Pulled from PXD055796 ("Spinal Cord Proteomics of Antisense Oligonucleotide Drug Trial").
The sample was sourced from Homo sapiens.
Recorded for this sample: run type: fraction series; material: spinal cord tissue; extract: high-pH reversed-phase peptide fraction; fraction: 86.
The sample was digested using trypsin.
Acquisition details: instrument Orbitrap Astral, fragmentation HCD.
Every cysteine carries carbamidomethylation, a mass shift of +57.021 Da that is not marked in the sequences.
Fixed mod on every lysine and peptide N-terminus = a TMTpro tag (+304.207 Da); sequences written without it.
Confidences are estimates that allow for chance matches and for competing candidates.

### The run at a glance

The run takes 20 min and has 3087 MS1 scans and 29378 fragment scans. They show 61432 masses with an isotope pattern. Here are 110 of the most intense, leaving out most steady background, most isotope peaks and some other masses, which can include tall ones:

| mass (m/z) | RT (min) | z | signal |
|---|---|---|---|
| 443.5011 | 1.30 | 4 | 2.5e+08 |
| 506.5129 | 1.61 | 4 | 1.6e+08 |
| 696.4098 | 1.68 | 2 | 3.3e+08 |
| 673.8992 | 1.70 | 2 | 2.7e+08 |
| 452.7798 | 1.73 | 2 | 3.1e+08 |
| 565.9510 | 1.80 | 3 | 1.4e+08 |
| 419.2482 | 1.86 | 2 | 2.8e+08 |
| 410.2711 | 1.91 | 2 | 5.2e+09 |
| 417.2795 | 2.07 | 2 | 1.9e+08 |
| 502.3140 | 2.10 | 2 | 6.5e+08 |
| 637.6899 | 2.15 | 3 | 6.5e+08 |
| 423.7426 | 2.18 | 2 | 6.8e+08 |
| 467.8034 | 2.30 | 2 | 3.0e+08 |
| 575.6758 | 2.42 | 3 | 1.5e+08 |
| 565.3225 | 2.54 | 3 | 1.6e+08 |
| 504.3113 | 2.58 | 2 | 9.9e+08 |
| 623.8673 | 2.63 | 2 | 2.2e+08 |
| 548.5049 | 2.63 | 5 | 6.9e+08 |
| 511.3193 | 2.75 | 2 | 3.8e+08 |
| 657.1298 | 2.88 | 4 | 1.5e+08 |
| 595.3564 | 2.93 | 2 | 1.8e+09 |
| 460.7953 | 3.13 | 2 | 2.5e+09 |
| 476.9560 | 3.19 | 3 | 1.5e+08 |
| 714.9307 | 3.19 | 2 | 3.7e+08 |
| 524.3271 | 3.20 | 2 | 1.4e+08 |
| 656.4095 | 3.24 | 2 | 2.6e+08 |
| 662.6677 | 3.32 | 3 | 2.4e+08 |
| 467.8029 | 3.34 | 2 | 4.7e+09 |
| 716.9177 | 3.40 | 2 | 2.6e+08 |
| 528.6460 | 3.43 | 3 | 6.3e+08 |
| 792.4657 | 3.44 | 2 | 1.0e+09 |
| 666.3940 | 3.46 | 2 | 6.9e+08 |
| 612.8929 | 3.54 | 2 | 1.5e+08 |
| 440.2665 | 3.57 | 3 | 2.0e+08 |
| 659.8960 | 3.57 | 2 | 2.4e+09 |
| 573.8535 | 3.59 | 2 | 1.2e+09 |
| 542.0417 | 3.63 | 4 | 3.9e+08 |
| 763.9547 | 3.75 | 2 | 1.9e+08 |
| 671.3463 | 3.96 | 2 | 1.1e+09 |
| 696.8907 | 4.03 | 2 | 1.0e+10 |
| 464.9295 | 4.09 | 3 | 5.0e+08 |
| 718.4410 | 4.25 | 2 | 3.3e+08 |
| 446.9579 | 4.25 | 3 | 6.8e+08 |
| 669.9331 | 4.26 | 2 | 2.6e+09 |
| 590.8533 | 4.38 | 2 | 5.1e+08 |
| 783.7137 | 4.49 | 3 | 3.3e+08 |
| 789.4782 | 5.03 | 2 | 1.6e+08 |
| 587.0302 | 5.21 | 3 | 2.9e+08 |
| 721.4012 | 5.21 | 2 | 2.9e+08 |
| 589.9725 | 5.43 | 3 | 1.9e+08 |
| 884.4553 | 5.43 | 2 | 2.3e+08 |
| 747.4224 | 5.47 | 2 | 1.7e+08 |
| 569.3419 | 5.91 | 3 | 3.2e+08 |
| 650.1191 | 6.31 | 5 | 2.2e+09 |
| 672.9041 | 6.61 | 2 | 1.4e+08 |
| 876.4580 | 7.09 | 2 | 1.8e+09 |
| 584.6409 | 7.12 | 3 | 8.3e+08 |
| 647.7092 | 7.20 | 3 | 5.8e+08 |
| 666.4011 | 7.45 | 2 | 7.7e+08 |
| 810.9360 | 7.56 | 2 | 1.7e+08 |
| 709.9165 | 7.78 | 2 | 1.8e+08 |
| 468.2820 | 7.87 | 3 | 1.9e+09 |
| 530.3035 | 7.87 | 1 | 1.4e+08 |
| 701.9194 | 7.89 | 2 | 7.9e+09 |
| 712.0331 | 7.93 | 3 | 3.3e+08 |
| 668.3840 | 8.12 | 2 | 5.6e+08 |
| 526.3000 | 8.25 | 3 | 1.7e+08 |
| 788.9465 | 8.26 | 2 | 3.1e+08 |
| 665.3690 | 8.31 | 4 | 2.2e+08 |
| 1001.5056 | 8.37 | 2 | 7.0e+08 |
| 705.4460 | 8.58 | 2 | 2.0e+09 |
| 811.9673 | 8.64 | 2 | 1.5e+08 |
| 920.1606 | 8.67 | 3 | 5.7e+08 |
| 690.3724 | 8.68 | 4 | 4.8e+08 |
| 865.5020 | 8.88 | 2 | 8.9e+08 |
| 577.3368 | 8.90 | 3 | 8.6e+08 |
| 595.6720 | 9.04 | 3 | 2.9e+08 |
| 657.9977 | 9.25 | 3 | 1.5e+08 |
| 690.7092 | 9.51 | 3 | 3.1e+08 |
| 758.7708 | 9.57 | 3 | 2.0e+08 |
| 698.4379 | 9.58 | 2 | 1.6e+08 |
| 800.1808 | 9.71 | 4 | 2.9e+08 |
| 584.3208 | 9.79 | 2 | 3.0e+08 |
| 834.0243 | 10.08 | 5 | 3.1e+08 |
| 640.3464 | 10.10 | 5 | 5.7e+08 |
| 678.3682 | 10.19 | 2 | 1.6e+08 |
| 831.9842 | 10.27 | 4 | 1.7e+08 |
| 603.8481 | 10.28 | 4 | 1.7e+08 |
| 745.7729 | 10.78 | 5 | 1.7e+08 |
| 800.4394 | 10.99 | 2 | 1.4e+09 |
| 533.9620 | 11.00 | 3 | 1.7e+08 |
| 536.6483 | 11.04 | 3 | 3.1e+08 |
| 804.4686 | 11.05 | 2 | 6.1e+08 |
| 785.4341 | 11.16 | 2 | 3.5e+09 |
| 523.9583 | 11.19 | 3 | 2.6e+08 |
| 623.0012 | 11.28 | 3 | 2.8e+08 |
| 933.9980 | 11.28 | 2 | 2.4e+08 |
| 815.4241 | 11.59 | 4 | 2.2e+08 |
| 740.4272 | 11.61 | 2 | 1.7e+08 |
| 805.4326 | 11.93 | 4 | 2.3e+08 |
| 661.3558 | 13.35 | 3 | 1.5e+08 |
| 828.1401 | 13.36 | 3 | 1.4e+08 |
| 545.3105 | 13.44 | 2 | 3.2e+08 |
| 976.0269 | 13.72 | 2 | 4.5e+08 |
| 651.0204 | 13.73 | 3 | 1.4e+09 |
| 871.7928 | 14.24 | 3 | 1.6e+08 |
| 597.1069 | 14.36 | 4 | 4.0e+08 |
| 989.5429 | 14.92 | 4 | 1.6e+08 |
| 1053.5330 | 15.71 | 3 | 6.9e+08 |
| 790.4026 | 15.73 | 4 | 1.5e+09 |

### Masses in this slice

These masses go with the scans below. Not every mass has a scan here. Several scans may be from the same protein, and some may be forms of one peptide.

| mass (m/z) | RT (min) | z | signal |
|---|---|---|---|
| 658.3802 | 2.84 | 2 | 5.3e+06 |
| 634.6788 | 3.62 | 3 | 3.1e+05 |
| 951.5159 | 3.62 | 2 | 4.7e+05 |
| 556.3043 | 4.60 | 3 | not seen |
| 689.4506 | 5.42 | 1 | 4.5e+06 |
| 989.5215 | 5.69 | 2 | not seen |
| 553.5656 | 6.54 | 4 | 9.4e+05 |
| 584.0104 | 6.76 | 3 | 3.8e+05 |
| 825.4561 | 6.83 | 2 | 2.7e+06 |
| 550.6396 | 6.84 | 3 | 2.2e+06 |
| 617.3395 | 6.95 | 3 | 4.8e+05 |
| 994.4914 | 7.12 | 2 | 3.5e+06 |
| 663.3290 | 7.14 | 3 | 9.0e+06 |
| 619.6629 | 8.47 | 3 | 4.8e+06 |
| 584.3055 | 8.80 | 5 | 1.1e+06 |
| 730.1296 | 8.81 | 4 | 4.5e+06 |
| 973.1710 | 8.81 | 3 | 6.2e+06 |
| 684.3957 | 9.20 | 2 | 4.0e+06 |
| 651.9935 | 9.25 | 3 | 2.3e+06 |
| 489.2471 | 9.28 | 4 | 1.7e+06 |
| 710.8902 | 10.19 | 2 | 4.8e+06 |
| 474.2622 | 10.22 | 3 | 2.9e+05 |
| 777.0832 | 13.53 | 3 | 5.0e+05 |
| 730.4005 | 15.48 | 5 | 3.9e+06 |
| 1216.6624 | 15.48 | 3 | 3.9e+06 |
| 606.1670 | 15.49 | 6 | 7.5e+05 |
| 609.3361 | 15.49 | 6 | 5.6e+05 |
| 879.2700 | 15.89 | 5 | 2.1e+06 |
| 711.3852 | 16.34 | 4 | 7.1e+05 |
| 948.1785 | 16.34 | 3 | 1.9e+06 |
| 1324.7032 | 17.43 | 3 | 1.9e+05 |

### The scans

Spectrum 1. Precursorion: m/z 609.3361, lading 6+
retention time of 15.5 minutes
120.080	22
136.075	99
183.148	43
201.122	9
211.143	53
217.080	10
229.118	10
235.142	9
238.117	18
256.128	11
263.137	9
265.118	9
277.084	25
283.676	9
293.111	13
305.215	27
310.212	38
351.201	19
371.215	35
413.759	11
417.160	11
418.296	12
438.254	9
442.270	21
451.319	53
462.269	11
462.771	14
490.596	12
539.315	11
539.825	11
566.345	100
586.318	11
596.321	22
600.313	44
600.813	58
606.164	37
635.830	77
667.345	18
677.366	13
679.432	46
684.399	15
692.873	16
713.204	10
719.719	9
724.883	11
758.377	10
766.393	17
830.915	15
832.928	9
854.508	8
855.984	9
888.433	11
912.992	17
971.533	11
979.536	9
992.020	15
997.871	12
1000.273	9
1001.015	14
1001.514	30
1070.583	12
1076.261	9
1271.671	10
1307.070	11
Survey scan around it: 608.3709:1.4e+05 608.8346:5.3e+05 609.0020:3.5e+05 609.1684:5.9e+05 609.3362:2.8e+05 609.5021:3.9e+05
What each peak is:
imm. Y 136.075
int LP-CO 183.148
int LS 201.122
int LP 211.143
int SE 217.080
int LD 229.118
int VY-CO 235.142
int PTG-H2O 238.117
int PTG 256.128
int VY 263.137
int YE-CO 265.118
int M(+15.99)E 277.084
y2 2+ 283.676
int YE 293.111
whole tag 305.215
int PIV 310.212
b4 2+ 371.215
int SEEA 417.160
b1 442.270
y1 451.319
b6-H2O 2+ 462.269
b6-H2O 2+ isotope 462.771
y2 566.345
b8 2+ 600.313
b8 2+ isotope 600.813
b9 2+ 635.830
y3 679.432
b3 684.399
b5 854.508
y5 971.533
b15-NH3 2+ 992.020
b7 1070.583
Suggested sequence: HLEGLSEEAIM(+15.99)ELNLPTGIPIVYELDK with an M+3 precursor
Confidence: 65%
Other candidates: HLEGLSEEAIMELNLP(+15.99)TGIPIVYELDK with an M+3 precursor, 10%; HLEGLSEEAIMELNLPTGIP(+15.99)IVYELDK with an M+3 precursor, 10%
Source protein: Phosphoglycerate mutase 1 (PGAM1, P18669)

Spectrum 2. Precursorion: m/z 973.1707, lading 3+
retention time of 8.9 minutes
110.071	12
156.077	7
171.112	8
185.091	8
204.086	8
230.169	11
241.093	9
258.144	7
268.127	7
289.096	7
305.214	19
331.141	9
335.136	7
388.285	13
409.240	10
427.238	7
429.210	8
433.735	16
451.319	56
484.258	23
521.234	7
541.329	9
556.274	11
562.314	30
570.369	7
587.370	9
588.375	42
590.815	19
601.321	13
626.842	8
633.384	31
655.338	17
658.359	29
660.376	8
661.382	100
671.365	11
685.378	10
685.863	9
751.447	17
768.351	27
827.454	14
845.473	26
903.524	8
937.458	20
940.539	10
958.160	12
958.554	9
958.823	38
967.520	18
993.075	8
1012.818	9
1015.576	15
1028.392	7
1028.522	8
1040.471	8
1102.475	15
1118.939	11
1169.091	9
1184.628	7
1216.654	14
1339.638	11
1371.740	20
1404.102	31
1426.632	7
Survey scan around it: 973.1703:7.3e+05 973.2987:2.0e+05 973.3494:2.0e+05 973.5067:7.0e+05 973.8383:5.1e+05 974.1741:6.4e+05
What each peak is:
imm. H 110.071
int LG 171.112
int PS 185.091
int SLG 258.144
int ACG 289.096
whole tag 305.214
y4 2+ 433.735
y1 451.319
y5 2+ 484.258
int PSLGSN 556.274
b2 562.314
y2-H2O 570.369
y2 588.375
y7 2+ 601.321
a3 633.384
b3 661.382
y3 751.447
b5-H2O 827.454
b5 845.473
b6-H2O 940.539
b6 958.554
y5 967.520
b7 1015.576
y16-NH3 2+ 1028.522
b9 1216.654
y9 1371.740
Suggested sequence: EQVPSLGSNVACGLAYTDYHK
Confidence: 99%
Source protein: 2-hydroxyacyl-CoA lyase 2 (ILVBL, A1L0T0)

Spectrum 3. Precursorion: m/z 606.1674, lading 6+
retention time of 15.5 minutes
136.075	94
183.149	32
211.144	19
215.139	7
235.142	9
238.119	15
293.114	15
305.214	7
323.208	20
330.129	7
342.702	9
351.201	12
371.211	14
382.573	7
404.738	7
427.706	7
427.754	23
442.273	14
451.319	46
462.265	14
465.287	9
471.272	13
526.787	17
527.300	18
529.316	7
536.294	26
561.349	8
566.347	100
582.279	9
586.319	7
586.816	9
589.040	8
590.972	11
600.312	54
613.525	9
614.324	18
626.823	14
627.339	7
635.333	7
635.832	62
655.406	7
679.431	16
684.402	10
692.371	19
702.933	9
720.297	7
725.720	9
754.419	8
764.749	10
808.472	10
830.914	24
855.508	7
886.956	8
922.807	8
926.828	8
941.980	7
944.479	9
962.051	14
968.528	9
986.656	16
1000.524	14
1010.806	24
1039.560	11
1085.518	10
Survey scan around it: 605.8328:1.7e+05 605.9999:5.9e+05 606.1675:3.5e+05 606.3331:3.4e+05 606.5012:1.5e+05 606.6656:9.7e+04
What each peak is:
imm. Y 136.075
int LP-CO 183.149
int LP 211.144
int YE 293.114
whole tag 305.214
int EEA 330.129
b3 2+ 342.702
b4 2+ 371.211
y4 2+ 404.738
b5 2+ 427.754
b1 442.273
y1 451.319
b6-H2O 2+ 462.265
b6 2+ 471.272
b7-H2O 2+ 526.787
y6-NH3 2+ 527.300
y2 566.347
b8 2+ 600.312
b9-H2O 2+ 626.823
b9 2+ 635.832
y3 679.431
b3 684.402
b10 2+ 692.371
y4 808.472
Suggested sequence: HLEGLSEEAIMELNLPTGIPIVYELDK
Confidence: 90%
Source protein: Phosphoglycerate mutase 1 (PGAM1, P18669)

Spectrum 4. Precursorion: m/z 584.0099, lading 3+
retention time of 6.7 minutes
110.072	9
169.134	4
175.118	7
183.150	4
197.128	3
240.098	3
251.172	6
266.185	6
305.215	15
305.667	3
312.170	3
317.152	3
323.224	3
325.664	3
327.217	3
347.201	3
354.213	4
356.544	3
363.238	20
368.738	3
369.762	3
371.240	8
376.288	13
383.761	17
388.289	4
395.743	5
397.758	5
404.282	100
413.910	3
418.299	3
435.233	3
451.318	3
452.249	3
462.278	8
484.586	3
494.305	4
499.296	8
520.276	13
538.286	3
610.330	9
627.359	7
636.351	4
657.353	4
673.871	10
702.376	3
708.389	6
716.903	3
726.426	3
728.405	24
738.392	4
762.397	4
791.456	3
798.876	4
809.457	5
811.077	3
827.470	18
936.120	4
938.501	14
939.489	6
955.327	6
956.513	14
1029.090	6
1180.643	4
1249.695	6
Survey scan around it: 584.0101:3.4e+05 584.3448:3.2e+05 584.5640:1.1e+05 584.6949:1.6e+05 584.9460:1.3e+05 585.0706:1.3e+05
What each peak is:
int T(-18.01)L-CO 169.134
y1 175.118
int T(-18.01)L 197.128
whole tag 305.215
y5-NH3 2+ 305.667
y3-NH3 354.213
y3 371.240
a1 376.288
b1 404.282
y4 499.296
int PPT(-18.01)LE 520.276
y5-NH3 610.330
y5 627.359
y12 2+ 673.871
y6 728.405
y7-H2O 809.457
y7 827.470
y8-H2O 938.501
y8-NH3 939.489
y8 956.513
y11 1249.695
Suggested sequence: VPPT(-18.01)LEVTQQPVR
Confidence: 85%
Other candidates: anything else, 15%
Source protein: Tyrosine-protein phosphatase non-receptor type substrate 1 (SIRPA, P78324) (or a close relative)

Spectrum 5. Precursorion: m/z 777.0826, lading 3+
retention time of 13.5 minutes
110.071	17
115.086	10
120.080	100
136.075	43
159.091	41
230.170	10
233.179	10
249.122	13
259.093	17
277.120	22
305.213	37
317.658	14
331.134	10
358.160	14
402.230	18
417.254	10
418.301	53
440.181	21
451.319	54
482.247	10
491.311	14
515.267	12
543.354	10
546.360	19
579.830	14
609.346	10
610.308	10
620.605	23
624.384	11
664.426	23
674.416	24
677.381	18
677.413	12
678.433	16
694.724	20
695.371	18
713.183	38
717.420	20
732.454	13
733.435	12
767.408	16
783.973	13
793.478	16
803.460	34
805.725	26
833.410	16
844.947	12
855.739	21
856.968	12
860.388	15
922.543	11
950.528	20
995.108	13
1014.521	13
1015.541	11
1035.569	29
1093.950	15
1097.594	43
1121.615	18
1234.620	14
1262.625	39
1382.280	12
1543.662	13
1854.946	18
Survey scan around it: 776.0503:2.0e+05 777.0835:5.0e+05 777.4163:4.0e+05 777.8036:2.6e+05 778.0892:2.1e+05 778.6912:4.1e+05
What each peak is:
imm. F 120.080
imm. Y 136.075
whole tag 305.213
b1 418.301
int FYE 440.181
y1 451.319
b2 546.360
y4 664.426
b3 674.416
y5 793.478
b4 803.460
y6-H2O 922.543
b5 950.528
b6 1097.594
Suggested sequence: LQQEFFYEFEGGVK
Confidence: 99%
Source protein: Tetratricopeptide repeat protein 39B (TTC39B, Q5VTQ0)

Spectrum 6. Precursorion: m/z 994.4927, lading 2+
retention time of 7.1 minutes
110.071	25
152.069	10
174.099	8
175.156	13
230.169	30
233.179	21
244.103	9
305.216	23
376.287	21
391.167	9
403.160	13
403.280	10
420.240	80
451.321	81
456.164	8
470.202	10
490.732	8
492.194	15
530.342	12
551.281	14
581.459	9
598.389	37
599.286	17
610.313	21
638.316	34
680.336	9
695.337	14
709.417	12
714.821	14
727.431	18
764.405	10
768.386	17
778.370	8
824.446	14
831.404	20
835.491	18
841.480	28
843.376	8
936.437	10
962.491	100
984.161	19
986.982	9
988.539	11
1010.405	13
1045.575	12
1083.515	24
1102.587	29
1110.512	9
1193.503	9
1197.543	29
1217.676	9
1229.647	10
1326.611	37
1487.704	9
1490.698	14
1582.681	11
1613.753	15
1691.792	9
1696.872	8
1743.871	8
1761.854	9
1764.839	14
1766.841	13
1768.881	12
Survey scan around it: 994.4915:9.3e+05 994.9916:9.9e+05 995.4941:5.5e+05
What each peak is:
whole tag 305.216
b1 420.240
y1 451.321
b2 551.281
y2 598.389
a3 610.313
b3 638.316
b4 695.337
y3-H2O 709.417
y3 727.431
b5-H2O 778.370
y4-NH3 824.446
y4 841.480
b7-CH4SO 936.437
p-CH4SO 2+ 962.491
y5 988.539
y6 1045.575
b8-CH4SO 1083.515
y8-CH4SO 1229.647
Suggested sequence: DMSGTM(+15.99)GFNEFK
Confidence: 99%
Source protein: Sorcin (SRI, P30626)

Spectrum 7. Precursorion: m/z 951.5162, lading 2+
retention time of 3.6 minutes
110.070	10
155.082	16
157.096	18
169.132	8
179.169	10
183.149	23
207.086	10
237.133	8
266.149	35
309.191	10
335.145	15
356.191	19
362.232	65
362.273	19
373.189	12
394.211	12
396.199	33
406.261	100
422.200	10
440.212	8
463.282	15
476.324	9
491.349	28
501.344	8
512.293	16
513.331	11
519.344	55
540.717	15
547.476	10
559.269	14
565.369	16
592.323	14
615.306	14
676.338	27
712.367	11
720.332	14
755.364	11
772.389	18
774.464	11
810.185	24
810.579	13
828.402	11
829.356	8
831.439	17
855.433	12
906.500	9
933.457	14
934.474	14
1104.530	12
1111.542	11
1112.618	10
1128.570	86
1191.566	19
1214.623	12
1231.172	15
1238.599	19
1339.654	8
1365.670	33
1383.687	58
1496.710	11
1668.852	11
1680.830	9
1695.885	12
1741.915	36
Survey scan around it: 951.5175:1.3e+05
What each peak is:
int PPA 266.149
b1 406.261
a2 491.349
b2 519.344
y13 2+ 615.306
y8-NH3 755.364
y8 772.389
b5 774.464
y9-H2O 855.433
y12-NH3 1111.542
b9-H2O 1112.618
y12 1128.570
y15-H2O 1365.670
y15 1383.687
Suggested sequence: TLPGTPGTTPPAASSSR
Confidence: 90%
Source protein: Dystrophia myotonica WD repeat-containing protein (DMWD, Q09019)

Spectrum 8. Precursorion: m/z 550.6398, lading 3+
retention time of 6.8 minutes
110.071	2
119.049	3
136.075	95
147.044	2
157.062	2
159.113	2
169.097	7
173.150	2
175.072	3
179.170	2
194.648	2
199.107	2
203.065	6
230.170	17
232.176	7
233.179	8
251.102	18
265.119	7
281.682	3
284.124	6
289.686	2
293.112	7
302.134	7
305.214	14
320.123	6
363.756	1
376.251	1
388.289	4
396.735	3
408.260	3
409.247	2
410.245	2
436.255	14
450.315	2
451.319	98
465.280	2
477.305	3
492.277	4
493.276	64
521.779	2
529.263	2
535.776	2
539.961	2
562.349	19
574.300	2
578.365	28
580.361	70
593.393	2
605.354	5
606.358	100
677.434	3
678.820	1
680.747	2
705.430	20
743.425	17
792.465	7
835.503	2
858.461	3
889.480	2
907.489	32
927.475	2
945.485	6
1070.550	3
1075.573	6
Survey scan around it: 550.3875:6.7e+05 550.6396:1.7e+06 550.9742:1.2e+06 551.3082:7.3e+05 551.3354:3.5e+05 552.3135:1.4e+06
What each peak is:
imm. Y 136.075
int SD-CO 175.072
int SD 203.065
int YE-CO 265.119
y2-H2O 2+ 281.682
int VSD-H2O 284.124
int YE 293.112
int VSD 302.134
whole tag 305.214
a1 408.260
b1 436.255
y1 451.319
a2 465.280
b2 493.276
y2-H2O 562.349
a3 578.365
y2 580.361
b3 606.358
a4 677.434
b4 705.430
y3 743.425
b5 792.465
y4 858.461
b6-H2O 889.480
b6 907.489
y5-H2O 927.475
y5 945.485
b7 1070.550
Suggested sequence: MGIVSDYEK
Confidence: 99%
Source protein: Ubiquitin-like modifier-activating enzyme 5 (UBA5, Q9GZZ9)

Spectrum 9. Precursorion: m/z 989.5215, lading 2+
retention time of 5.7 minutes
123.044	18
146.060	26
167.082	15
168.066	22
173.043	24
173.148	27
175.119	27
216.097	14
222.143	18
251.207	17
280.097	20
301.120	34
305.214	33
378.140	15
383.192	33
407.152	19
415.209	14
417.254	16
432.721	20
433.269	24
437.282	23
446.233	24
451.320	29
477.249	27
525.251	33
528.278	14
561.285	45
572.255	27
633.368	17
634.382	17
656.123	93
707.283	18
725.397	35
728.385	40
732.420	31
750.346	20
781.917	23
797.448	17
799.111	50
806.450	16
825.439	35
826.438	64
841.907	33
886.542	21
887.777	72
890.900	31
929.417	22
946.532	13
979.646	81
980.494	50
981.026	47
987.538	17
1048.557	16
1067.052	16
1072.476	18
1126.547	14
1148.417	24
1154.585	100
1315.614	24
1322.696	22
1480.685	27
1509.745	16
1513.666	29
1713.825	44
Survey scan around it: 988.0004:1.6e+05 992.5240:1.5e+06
What each peak is:
whole tag 305.214
b1 433.269
y1 451.320
y3 725.397
b4 732.420
y4-H2O 806.450
p-NH3 2+ 981.026
y5 987.538
b7 1154.585
b10-H2O 1509.745
Suggested sequence: QAEVQMYVCNK
Confidence: 99%
Source protein: Procollagen galactosyltransferase 1 (COLGALT1, Q8NBJ5)

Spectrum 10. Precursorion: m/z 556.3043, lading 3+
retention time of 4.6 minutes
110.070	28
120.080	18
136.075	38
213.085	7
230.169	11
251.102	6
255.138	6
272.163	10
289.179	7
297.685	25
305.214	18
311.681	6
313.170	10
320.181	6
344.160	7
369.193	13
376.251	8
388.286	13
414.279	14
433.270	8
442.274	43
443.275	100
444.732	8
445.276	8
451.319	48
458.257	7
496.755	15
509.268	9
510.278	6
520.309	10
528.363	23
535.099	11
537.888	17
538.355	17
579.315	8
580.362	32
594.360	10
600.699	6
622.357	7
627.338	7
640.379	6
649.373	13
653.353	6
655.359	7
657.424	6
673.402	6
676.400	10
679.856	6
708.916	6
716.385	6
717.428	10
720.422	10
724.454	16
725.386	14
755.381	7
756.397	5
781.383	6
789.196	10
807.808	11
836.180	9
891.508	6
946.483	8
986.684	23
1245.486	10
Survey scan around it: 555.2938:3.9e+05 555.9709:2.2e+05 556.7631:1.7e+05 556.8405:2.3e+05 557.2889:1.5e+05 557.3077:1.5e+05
What each peak is:
imm. Y 136.075
whole tag 305.214
y1 451.319
b2 509.268
y7 2+ 579.315
y2 580.362
a3 594.360
b3 622.357
b4-CH4SO 657.424
Suggested sequence: M(+15.99)GIVSDYEK with an M+1 precursor
Confidence: 95%
Source protein: Ubiquitin-like modifier-activating enzyme 5 (UBA5, Q9GZZ9)

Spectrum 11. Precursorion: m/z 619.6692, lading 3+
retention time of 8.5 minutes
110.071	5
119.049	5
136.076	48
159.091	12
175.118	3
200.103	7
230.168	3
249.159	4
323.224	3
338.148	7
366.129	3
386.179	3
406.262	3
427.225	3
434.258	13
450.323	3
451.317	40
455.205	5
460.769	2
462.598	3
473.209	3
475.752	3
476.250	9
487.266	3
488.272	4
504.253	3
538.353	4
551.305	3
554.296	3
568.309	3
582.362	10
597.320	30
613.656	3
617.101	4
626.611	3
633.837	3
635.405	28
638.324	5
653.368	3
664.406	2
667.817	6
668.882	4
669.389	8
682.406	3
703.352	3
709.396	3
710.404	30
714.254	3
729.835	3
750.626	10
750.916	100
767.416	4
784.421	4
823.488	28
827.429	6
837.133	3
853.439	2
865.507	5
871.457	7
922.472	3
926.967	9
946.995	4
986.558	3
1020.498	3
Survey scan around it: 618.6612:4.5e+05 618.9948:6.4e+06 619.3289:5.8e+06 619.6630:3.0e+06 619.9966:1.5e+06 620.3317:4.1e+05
What each peak is:
imm. Y 136.076
int YSD 366.129
a1 406.262
y5-H2O 2+ 427.225
b1 434.258
y1 451.317
y2 582.362
b2 597.320
y3 669.389
a3 682.406
b3 710.404
y4 784.421
b4 823.488
y5-H2O 853.439
y5 871.457
b5 986.558
Suggested sequence: EYILYSDSMK
Confidence: 99%
Source protein: Sorting nexin-30 (SNX30, Q5VWJ9)

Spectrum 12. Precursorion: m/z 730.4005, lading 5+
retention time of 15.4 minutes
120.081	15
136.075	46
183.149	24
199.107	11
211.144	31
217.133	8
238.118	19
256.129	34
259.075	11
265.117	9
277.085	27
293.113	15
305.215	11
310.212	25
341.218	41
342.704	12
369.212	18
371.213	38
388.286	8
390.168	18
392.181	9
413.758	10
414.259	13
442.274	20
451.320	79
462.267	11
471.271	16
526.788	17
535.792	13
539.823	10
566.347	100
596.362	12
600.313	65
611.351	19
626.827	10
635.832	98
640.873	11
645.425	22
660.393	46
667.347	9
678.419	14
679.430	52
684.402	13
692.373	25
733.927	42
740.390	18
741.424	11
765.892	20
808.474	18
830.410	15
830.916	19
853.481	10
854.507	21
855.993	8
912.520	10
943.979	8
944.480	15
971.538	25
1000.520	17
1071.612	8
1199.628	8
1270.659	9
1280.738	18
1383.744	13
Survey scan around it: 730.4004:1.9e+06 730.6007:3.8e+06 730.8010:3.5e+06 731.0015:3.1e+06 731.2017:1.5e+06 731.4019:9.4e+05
Against scan 3, this peptide measures about 16.01 Da heavier. Shared peaks include scan 3's b6 2+, b8 2+, b9 2+, b10 2+, y1, y2, y3 and y4.
What each peak is:
imm. Y 136.075
int LP-CO 183.149
int PT 199.107
int LP 211.144
int PTG-H2O 238.118
int PTG 256.129
int M(+15.99)E-H2O 259.075
int YE-CO 265.117
int M(+15.99)E 277.085
int YE 293.113
whole tag 305.215
int PIV 310.212
int LNL 341.218
b3 2+ 342.704
int LPTG 369.212
b4 2+ 371.213
int IM(+15.99)E 390.168
int VYE 392.181
b1 442.274
y1 451.320
b6-H2O 2+ 462.267
b6 2+ 471.271
b7-H2O 2+ 526.788
b7 2+ 535.792
y2 566.347
b8 2+ 600.313
b9-H2O 2+ 626.827
b9 2+ 635.832
y8 2+ 640.873
y3 679.430
b3 684.402
b10 2+ 692.373
b4 741.424
b11 2+ 765.892
y4 808.474
b12 2+ 830.410
b12 2+ isotope 830.916
b5 854.507
b14 2+ 943.979
b14 2+ isotope 944.480
y5 971.538
b15 2+ 1000.520
b8 1199.628
b9 1270.659
y8 1280.738
b10 1383.744
Suggested sequence: HLEGLSEEAIM(+15.99)ELNLPTGIPIVYELDK
Confidence: 99%
Source protein: Phosphoglycerate mutase 1 (PGAM1, P18669)

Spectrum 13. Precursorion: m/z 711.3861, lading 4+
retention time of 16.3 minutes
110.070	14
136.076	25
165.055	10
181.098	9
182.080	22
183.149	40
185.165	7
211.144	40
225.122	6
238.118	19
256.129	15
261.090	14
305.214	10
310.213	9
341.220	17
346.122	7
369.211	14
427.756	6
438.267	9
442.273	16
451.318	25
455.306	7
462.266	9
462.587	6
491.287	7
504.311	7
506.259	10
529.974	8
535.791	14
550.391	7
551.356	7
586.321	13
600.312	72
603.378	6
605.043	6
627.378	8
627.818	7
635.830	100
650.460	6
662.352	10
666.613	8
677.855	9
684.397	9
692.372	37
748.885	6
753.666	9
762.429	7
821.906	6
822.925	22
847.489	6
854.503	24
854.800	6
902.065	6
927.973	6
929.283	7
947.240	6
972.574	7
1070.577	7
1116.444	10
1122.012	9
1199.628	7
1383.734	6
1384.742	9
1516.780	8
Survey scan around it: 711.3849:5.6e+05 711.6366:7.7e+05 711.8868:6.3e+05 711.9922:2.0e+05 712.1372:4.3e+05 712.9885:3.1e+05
Against scan 3, this peptide measures about 789.45 Da lighter. The peaks in common include scan 3's b1, b3, b5 2+, b8 2+, b9 2+ and b10 2+.
What each peak is:
imm. H 110.070
imm. Y 136.076
y1 182.080
int LP-CO 183.149
int LP 211.144
int PTG-H2O 238.118
int PTG 256.129
int ME 261.090
whole tag 305.214
int PIV 310.213
int LNL 341.220
int SEE 346.122
int LPTG 369.211
b5 2+ 427.756
int LNLP 438.267
b1 442.273
b6-H2O 2+ 462.266
y4 491.287
b7 2+ 535.791
b8 2+ 600.312
b9 2+ 635.830
b3 684.397
b10 2+ 692.372
b11-H2O 2+ 748.885
y7 762.429
b5 854.503
y9 972.574
b7 1070.577
b8 1199.628
b10 1383.734
b10 isotope 1384.742
Suggested sequence: HLEGLSEEAIMELNLPTGIPIVY
Confidence: 99%
Source protein: Phosphoglycerate mutase 1 (PGAM1, P18669)

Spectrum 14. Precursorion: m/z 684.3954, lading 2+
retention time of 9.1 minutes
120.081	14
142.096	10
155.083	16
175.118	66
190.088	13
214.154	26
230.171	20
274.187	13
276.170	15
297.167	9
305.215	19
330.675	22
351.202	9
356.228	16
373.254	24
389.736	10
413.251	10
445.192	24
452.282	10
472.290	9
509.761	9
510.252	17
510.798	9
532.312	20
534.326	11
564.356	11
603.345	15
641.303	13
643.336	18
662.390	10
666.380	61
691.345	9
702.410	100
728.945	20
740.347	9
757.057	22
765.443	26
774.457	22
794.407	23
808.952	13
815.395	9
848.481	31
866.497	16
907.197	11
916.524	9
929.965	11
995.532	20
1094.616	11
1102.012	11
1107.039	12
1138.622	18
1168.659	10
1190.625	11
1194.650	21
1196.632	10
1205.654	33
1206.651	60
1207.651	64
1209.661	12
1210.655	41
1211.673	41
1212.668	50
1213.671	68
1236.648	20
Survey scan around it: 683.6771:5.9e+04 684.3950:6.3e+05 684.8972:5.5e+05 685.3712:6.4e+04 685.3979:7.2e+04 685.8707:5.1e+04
What each peak is:
imm. F 120.081
y1 175.118
y2 274.187
whole tag 305.215
y3-NH3 356.228
y3 373.254
int DVTE 445.192
b1 452.282
y5 603.345
b3 666.380
y6 702.410
b4 765.443
b5-H2O 848.481
b5 866.497
y8 916.524
b6 995.532
b7 1094.616
Suggested sequence: FVDVTEVVR
Confidence: 99%
Source protein: Glutathione hydrolase 1 proenzyme (GGT1, P19440) (or a close relative)

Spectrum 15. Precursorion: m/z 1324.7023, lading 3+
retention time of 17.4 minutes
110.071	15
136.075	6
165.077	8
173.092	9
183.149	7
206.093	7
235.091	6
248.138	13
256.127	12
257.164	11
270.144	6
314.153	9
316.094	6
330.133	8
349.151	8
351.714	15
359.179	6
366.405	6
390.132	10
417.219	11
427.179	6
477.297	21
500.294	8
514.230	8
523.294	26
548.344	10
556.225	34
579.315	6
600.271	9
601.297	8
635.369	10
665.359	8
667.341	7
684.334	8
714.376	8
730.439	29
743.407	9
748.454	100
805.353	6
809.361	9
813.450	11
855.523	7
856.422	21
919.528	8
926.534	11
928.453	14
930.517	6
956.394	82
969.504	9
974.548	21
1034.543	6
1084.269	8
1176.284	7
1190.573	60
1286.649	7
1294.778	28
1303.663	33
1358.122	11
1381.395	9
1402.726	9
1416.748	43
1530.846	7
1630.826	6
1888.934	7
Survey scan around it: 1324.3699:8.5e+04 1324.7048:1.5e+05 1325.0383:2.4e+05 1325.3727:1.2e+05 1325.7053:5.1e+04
What each peak is:
int PGT 256.127
int PAT 270.144
y3 417.219
int PEAE 427.179
b2 477.297
y4-H2O 514.230
int PEAEE 556.225
int PIQFD 601.297
b4 635.369
int PIQFDI 714.376
b5-H2O 730.439
b5 748.454
b7 974.548
y10 1190.573
b10 1303.663
y12 1402.726
b11 1416.748
y14 1630.826
y16-NH3 1888.934
Suggested sequence: ATASLPEAEELIAPGTPIQFDIVLPATEFLDQNR with an M+1 precursor
Confidence: 90%
Source protein: DCC-interacting protein 13-beta (APPL2, Q8NEU8)

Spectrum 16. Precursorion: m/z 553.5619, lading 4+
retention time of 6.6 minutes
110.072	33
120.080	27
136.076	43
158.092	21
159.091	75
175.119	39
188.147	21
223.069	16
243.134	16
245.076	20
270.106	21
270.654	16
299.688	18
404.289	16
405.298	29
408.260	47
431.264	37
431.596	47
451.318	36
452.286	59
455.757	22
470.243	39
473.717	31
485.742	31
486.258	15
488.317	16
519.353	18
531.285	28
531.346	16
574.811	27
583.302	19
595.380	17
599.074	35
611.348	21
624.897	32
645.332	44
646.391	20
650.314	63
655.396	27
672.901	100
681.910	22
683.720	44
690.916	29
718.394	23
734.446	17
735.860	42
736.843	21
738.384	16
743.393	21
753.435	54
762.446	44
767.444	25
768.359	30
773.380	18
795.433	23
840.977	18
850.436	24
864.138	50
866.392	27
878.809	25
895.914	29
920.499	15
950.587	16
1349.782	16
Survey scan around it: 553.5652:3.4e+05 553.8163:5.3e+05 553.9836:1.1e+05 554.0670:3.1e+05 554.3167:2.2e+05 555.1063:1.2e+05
What each peak is:
imm. H 110.072
y1-NH3 158.092
imm. W 159.091
y1 175.119
b8 3+ 408.260
y4 531.285
y5 645.332
b9-H2O 2+ 646.391
b9 2+ 655.396
b10-H2O 2+ 681.910
b10 2+ 690.916
b12 2+ 840.977
Suggested sequence: LVLIRHGESAWNLENR
Confidence: 65%
Other candidates: anything else, 35%
Source protein: Phosphoglycerate mutase 1 (PGAM1, P18669), if the peptide is right

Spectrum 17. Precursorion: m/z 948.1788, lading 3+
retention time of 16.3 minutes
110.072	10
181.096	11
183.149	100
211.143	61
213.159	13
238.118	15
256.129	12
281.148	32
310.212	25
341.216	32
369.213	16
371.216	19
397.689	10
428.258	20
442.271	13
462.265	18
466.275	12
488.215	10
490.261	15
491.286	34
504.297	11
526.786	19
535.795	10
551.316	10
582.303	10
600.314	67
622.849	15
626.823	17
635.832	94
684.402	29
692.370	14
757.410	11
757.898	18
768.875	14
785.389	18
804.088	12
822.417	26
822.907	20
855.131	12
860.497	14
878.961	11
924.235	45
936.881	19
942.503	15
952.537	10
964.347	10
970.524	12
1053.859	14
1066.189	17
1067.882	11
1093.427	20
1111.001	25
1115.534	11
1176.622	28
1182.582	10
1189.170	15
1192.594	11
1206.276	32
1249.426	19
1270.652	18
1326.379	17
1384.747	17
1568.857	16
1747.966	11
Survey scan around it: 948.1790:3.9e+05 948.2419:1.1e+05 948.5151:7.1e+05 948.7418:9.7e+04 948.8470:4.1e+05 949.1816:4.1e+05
Same neutral mass as scan 13, in a different charge state and at about the same time. The peaks in common include that scan's b1, b3, b7 2+, b8 2+, b9 2+, b10 2+ and y4.
What each peak is:
imm. H 110.072
int PTG-H2O 238.118
int PTG 256.129
y2 281.148
int PIV 310.212
int LNL 341.216
int LPTG 369.213
b4 2+ 371.216
b1 442.271
b6-H2O 2+ 462.265
int MELN 488.215
y4 491.286
b7-H2O 2+ 526.786
b7 2+ 535.795
b8 2+ 600.314
b9-H2O 2+ 626.823
b9 2+ 635.832
b3 684.402
b10 2+ 692.370
b11 2+ 757.898
b12 2+ 822.417
b13 2+ 878.961
p-NH3 3+ 942.503
b19 2+ 1176.622
b9 1270.652
Suggested sequence: HLEGLSEEAIMELNLPTGIPIVY
Confidence: 99%
Source protein: Phosphoglycerate mutase 1 (PGAM1, P18669)

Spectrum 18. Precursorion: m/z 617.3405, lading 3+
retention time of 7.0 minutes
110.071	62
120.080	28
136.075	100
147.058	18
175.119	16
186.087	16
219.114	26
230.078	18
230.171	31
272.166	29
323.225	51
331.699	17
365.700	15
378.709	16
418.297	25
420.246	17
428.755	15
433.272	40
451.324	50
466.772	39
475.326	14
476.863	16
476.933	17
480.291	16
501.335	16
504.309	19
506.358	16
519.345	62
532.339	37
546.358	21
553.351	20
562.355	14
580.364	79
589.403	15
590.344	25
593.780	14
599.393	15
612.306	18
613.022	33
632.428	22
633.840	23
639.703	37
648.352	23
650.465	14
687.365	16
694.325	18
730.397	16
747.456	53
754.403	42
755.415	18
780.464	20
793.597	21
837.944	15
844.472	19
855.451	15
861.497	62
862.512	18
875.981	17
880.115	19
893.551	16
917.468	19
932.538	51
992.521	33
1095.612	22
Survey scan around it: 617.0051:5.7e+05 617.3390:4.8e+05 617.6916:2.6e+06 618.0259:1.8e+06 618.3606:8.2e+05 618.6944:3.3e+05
What each peak is: no ion series assigned
Suggested sequence: unidentified

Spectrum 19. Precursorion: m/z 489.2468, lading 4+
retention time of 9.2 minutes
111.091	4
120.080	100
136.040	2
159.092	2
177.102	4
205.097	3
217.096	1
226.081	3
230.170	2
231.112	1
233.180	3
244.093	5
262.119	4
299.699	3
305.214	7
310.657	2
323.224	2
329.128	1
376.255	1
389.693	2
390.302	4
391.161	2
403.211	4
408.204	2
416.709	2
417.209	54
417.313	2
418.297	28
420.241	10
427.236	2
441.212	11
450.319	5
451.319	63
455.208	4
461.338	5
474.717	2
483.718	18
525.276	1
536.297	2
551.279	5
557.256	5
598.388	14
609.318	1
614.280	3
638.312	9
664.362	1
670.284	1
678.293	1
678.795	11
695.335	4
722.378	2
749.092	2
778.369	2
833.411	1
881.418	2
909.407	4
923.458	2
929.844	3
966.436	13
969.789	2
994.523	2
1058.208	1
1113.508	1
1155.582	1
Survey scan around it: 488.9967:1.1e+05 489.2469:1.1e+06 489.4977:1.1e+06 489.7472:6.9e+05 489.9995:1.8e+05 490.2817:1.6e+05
Compared with scan 6, this peptide measures about 34.01 Da lighter. Recurring here: that scan's b1, b2, b3, b4, y1 and y2.
What each peak is:
imm. F 120.080
int GF-CO 177.102
int GF 205.097
int NE-H2O 226.081
int NE 244.093
int FN 262.119
y2 2+ 299.699
whole tag 305.214
int GT(-18.01)MG 329.128
int FNE 391.161
b1 420.241
y1 451.319
b2 551.279
y2 598.388
b3 638.312
b4 695.335
b5 778.369
a6 881.418
b6 909.407
b7 966.436
b8 1113.508
Suggested sequence: DMSGT(-18.01)MGFNEFK
Confidence: 90%
Source protein: Sorcin (SRI, P30626)

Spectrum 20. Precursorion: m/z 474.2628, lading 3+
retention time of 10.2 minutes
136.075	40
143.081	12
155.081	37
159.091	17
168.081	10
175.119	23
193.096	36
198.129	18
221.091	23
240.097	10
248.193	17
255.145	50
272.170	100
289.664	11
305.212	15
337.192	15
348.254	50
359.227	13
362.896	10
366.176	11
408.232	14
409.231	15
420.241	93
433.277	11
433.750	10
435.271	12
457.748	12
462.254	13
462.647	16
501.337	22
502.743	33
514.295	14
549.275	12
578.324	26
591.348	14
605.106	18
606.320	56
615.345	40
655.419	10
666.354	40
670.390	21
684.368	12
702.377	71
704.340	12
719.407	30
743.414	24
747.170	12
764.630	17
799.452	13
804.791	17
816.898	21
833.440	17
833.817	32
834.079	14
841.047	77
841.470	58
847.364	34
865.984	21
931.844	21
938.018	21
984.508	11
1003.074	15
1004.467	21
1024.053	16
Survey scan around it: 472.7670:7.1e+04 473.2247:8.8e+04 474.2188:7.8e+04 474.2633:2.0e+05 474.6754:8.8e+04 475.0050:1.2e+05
What each peak is:
imm. W 159.091
y1 175.119
y2-NH3 255.145
y2 272.170
whole tag 305.212
y7 2+ 408.232
b1 420.241
y4 514.295
a2 578.324
b2 606.320
y5 615.345
y6-H2O 684.368
y6 702.377
b3 719.407
y8-NH3 984.508
Suggested sequence: DWLSTLEPR
Confidence: 99%
Source protein: Vacuolar protein sorting-associated protein 51 homolog (VPS51, Q9UID3)

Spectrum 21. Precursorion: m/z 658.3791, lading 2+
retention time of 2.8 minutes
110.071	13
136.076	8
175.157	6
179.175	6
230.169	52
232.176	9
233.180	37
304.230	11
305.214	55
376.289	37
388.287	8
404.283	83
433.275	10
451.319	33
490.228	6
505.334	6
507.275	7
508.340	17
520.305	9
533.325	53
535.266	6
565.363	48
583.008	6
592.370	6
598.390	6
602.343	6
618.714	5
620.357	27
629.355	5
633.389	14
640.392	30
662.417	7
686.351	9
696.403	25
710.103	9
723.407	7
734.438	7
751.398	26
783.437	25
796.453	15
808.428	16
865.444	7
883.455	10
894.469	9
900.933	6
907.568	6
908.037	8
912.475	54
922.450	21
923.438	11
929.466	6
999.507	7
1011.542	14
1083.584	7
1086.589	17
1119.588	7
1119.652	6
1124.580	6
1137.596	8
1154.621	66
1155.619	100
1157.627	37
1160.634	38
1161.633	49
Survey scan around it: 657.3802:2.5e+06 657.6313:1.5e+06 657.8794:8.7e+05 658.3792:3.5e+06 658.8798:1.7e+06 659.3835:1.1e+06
What each peak is:
whole tag 305.214
a1 376.289
b1 404.283
y1 451.319
a2 505.334
y2 508.340
b2 533.325
y3 565.363
b3-H2O 602.343
b3 620.357
y4 696.403
a4 723.407
b4 751.398
y5 783.437
b6 865.444
y6-H2O 894.469
y6 912.475
Suggested sequence: VESMGGK
Confidence: 99%
Source protein: Putative protein FAM10A5 (ST13P5, Q8NFI4) (or a close relative)

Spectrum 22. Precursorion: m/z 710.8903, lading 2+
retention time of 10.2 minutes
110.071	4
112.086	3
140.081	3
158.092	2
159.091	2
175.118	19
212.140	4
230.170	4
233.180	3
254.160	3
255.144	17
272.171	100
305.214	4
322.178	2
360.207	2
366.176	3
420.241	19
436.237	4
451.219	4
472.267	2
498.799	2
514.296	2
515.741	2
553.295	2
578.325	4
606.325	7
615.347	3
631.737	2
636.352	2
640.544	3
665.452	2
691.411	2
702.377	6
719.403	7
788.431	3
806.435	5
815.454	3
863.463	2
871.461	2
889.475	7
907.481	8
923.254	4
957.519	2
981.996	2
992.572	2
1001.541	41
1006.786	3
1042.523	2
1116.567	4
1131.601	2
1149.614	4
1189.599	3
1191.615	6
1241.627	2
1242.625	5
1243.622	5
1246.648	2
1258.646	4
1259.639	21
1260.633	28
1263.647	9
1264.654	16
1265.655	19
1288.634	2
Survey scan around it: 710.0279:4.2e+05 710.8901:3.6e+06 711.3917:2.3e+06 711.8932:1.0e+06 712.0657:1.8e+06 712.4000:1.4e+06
The same neutral mass as scan 20, in a different charge state and at about the same time. Shared peaks include that scan's b1, b2, b3, y1, y2, y4, y5 and y6.
What each peak is:
imm. R-NH3 112.086
y1-NH3 158.092
imm. W 159.091
y1 175.118
y2-H2O 254.160
y2-NH3 255.144
y2 272.171
whole tag 305.214
b1 420.241
y4 514.296
a2 578.325
b2 606.325
y5 615.347
a3 691.411
y6 702.377
b3 719.403
b4-H2O 788.431
b4 806.435
y7 815.454
b5-H2O 889.475
b5 907.481
y8 1001.541
b7-H2O 1131.601
b7 1149.614
b8 1246.648
Suggested sequence: DWLSTLEPR
Confidence: 99%
Source protein: Vacuolar protein sorting-associated protein 51 homolog (VPS51, Q9UID3)

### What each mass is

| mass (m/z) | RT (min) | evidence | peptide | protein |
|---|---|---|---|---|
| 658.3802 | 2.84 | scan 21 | VESMGGK | ST13P5 (or a close relative) |
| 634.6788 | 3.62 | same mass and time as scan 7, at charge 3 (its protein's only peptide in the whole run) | TLPGTPGTTPPAASSSR | DMWD (rests on one peptide) |
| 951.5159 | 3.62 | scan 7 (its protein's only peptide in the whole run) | TLPGTPGTTPPAASSSR | DMWD (rests on one peptide) |
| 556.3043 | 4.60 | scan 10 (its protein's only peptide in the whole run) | M(+15.99)GIVSDYEK with an M+1 precursor | UBA5 (rests on one peptide) |
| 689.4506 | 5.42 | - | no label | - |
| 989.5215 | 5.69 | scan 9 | QAEVQMYVCNK | COLGALT1 |
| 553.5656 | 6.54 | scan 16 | LVLIRHGESAWNLENR (uncertain) | PGAM1, if the peptide is right |
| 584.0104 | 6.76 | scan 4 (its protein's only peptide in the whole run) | VPPT(-18.01)LEVTQQPVR | SIRPA (or a close relative) (rests on one peptide) |
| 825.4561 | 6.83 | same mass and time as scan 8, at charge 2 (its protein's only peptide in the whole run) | MGIVSDYEK | UBA5 (rests on one peptide) |
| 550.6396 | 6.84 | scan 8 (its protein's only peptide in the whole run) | MGIVSDYEK | UBA5 (rests on one peptide) |
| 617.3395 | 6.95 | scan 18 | no label | - |
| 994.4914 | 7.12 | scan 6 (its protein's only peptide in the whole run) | DMSGTM(+15.99)GFNEFK | SRI (rests on one peptide) |
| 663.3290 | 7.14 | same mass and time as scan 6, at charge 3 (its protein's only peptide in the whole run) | DMSGTM(+15.99)GFNEFK | SRI (rests on one peptide) |
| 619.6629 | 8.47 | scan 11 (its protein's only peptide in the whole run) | EYILYSDSMK | SNX30 (rests on one peptide) |
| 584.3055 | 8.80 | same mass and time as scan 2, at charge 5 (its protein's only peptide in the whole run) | EQVPSLGSNVACGLAYTDYHK | ILVBL (rests on one peptide) |
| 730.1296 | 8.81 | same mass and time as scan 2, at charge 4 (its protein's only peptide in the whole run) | EQVPSLGSNVACGLAYTDYHK | ILVBL (rests on one peptide) |
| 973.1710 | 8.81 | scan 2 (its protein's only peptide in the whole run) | EQVPSLGSNVACGLAYTDYHK | ILVBL (rests on one peptide) |
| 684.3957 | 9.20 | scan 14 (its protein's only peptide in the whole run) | FVDVTEVVR | GGT1 (or a close relative) (rests on one peptide) |
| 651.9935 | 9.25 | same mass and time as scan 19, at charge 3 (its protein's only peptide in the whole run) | DMSGT(-18.01)MGFNEFK | SRI (rests on one peptide) |
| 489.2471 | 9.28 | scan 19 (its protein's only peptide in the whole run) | DMSGT(-18.01)MGFNEFK | SRI (rests on one peptide) |
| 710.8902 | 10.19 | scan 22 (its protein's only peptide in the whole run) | DWLSTLEPR | VPS51 (rests on one peptide) |
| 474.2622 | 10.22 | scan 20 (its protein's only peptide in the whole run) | DWLSTLEPR | VPS51 (rests on one peptide) |
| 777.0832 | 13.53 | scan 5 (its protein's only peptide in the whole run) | LQQEFFYEFEGGVK | TTC39B (rests on one peptide) |
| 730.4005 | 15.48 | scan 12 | HLEGLSEEAIM(+15.99)ELNLPTGIPIVYELDK | PGAM1 |
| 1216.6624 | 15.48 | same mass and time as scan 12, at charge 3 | HLEGLSEEAIM(+15.99)ELNLPTGIPIVYELDK | PGAM1 |
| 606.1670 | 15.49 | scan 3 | HLEGLSEEAIMELNLPTGIPIVYELDK | PGAM1 |
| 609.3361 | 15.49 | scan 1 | HLEGLSEEAIM(+15.99)ELNLPTGIPIVYELDK with an M+3 precursor (site uncertain) | PGAM1 |
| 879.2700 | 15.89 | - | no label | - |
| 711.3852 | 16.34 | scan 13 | HLEGLSEEAIMELNLPTGIPIVY | PGAM1 |
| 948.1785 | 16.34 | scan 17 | HLEGLSEEAIMELNLPTGIPIVY | PGAM1 |
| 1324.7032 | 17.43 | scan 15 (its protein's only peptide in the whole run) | ATASLPEAEELIAPGTPIQFDIVLPATEFLDQNR with an M+1 precursor | APPL2 (rests on one peptide) |

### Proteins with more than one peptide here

- Scans 1, 3, 12, 13 and 17: 2 peptides of Phosphoglycerate mutase 1 (PGAM1, P18669). These scans cover residues 196-222 of its 254 residues. Scan 16 may belong here too.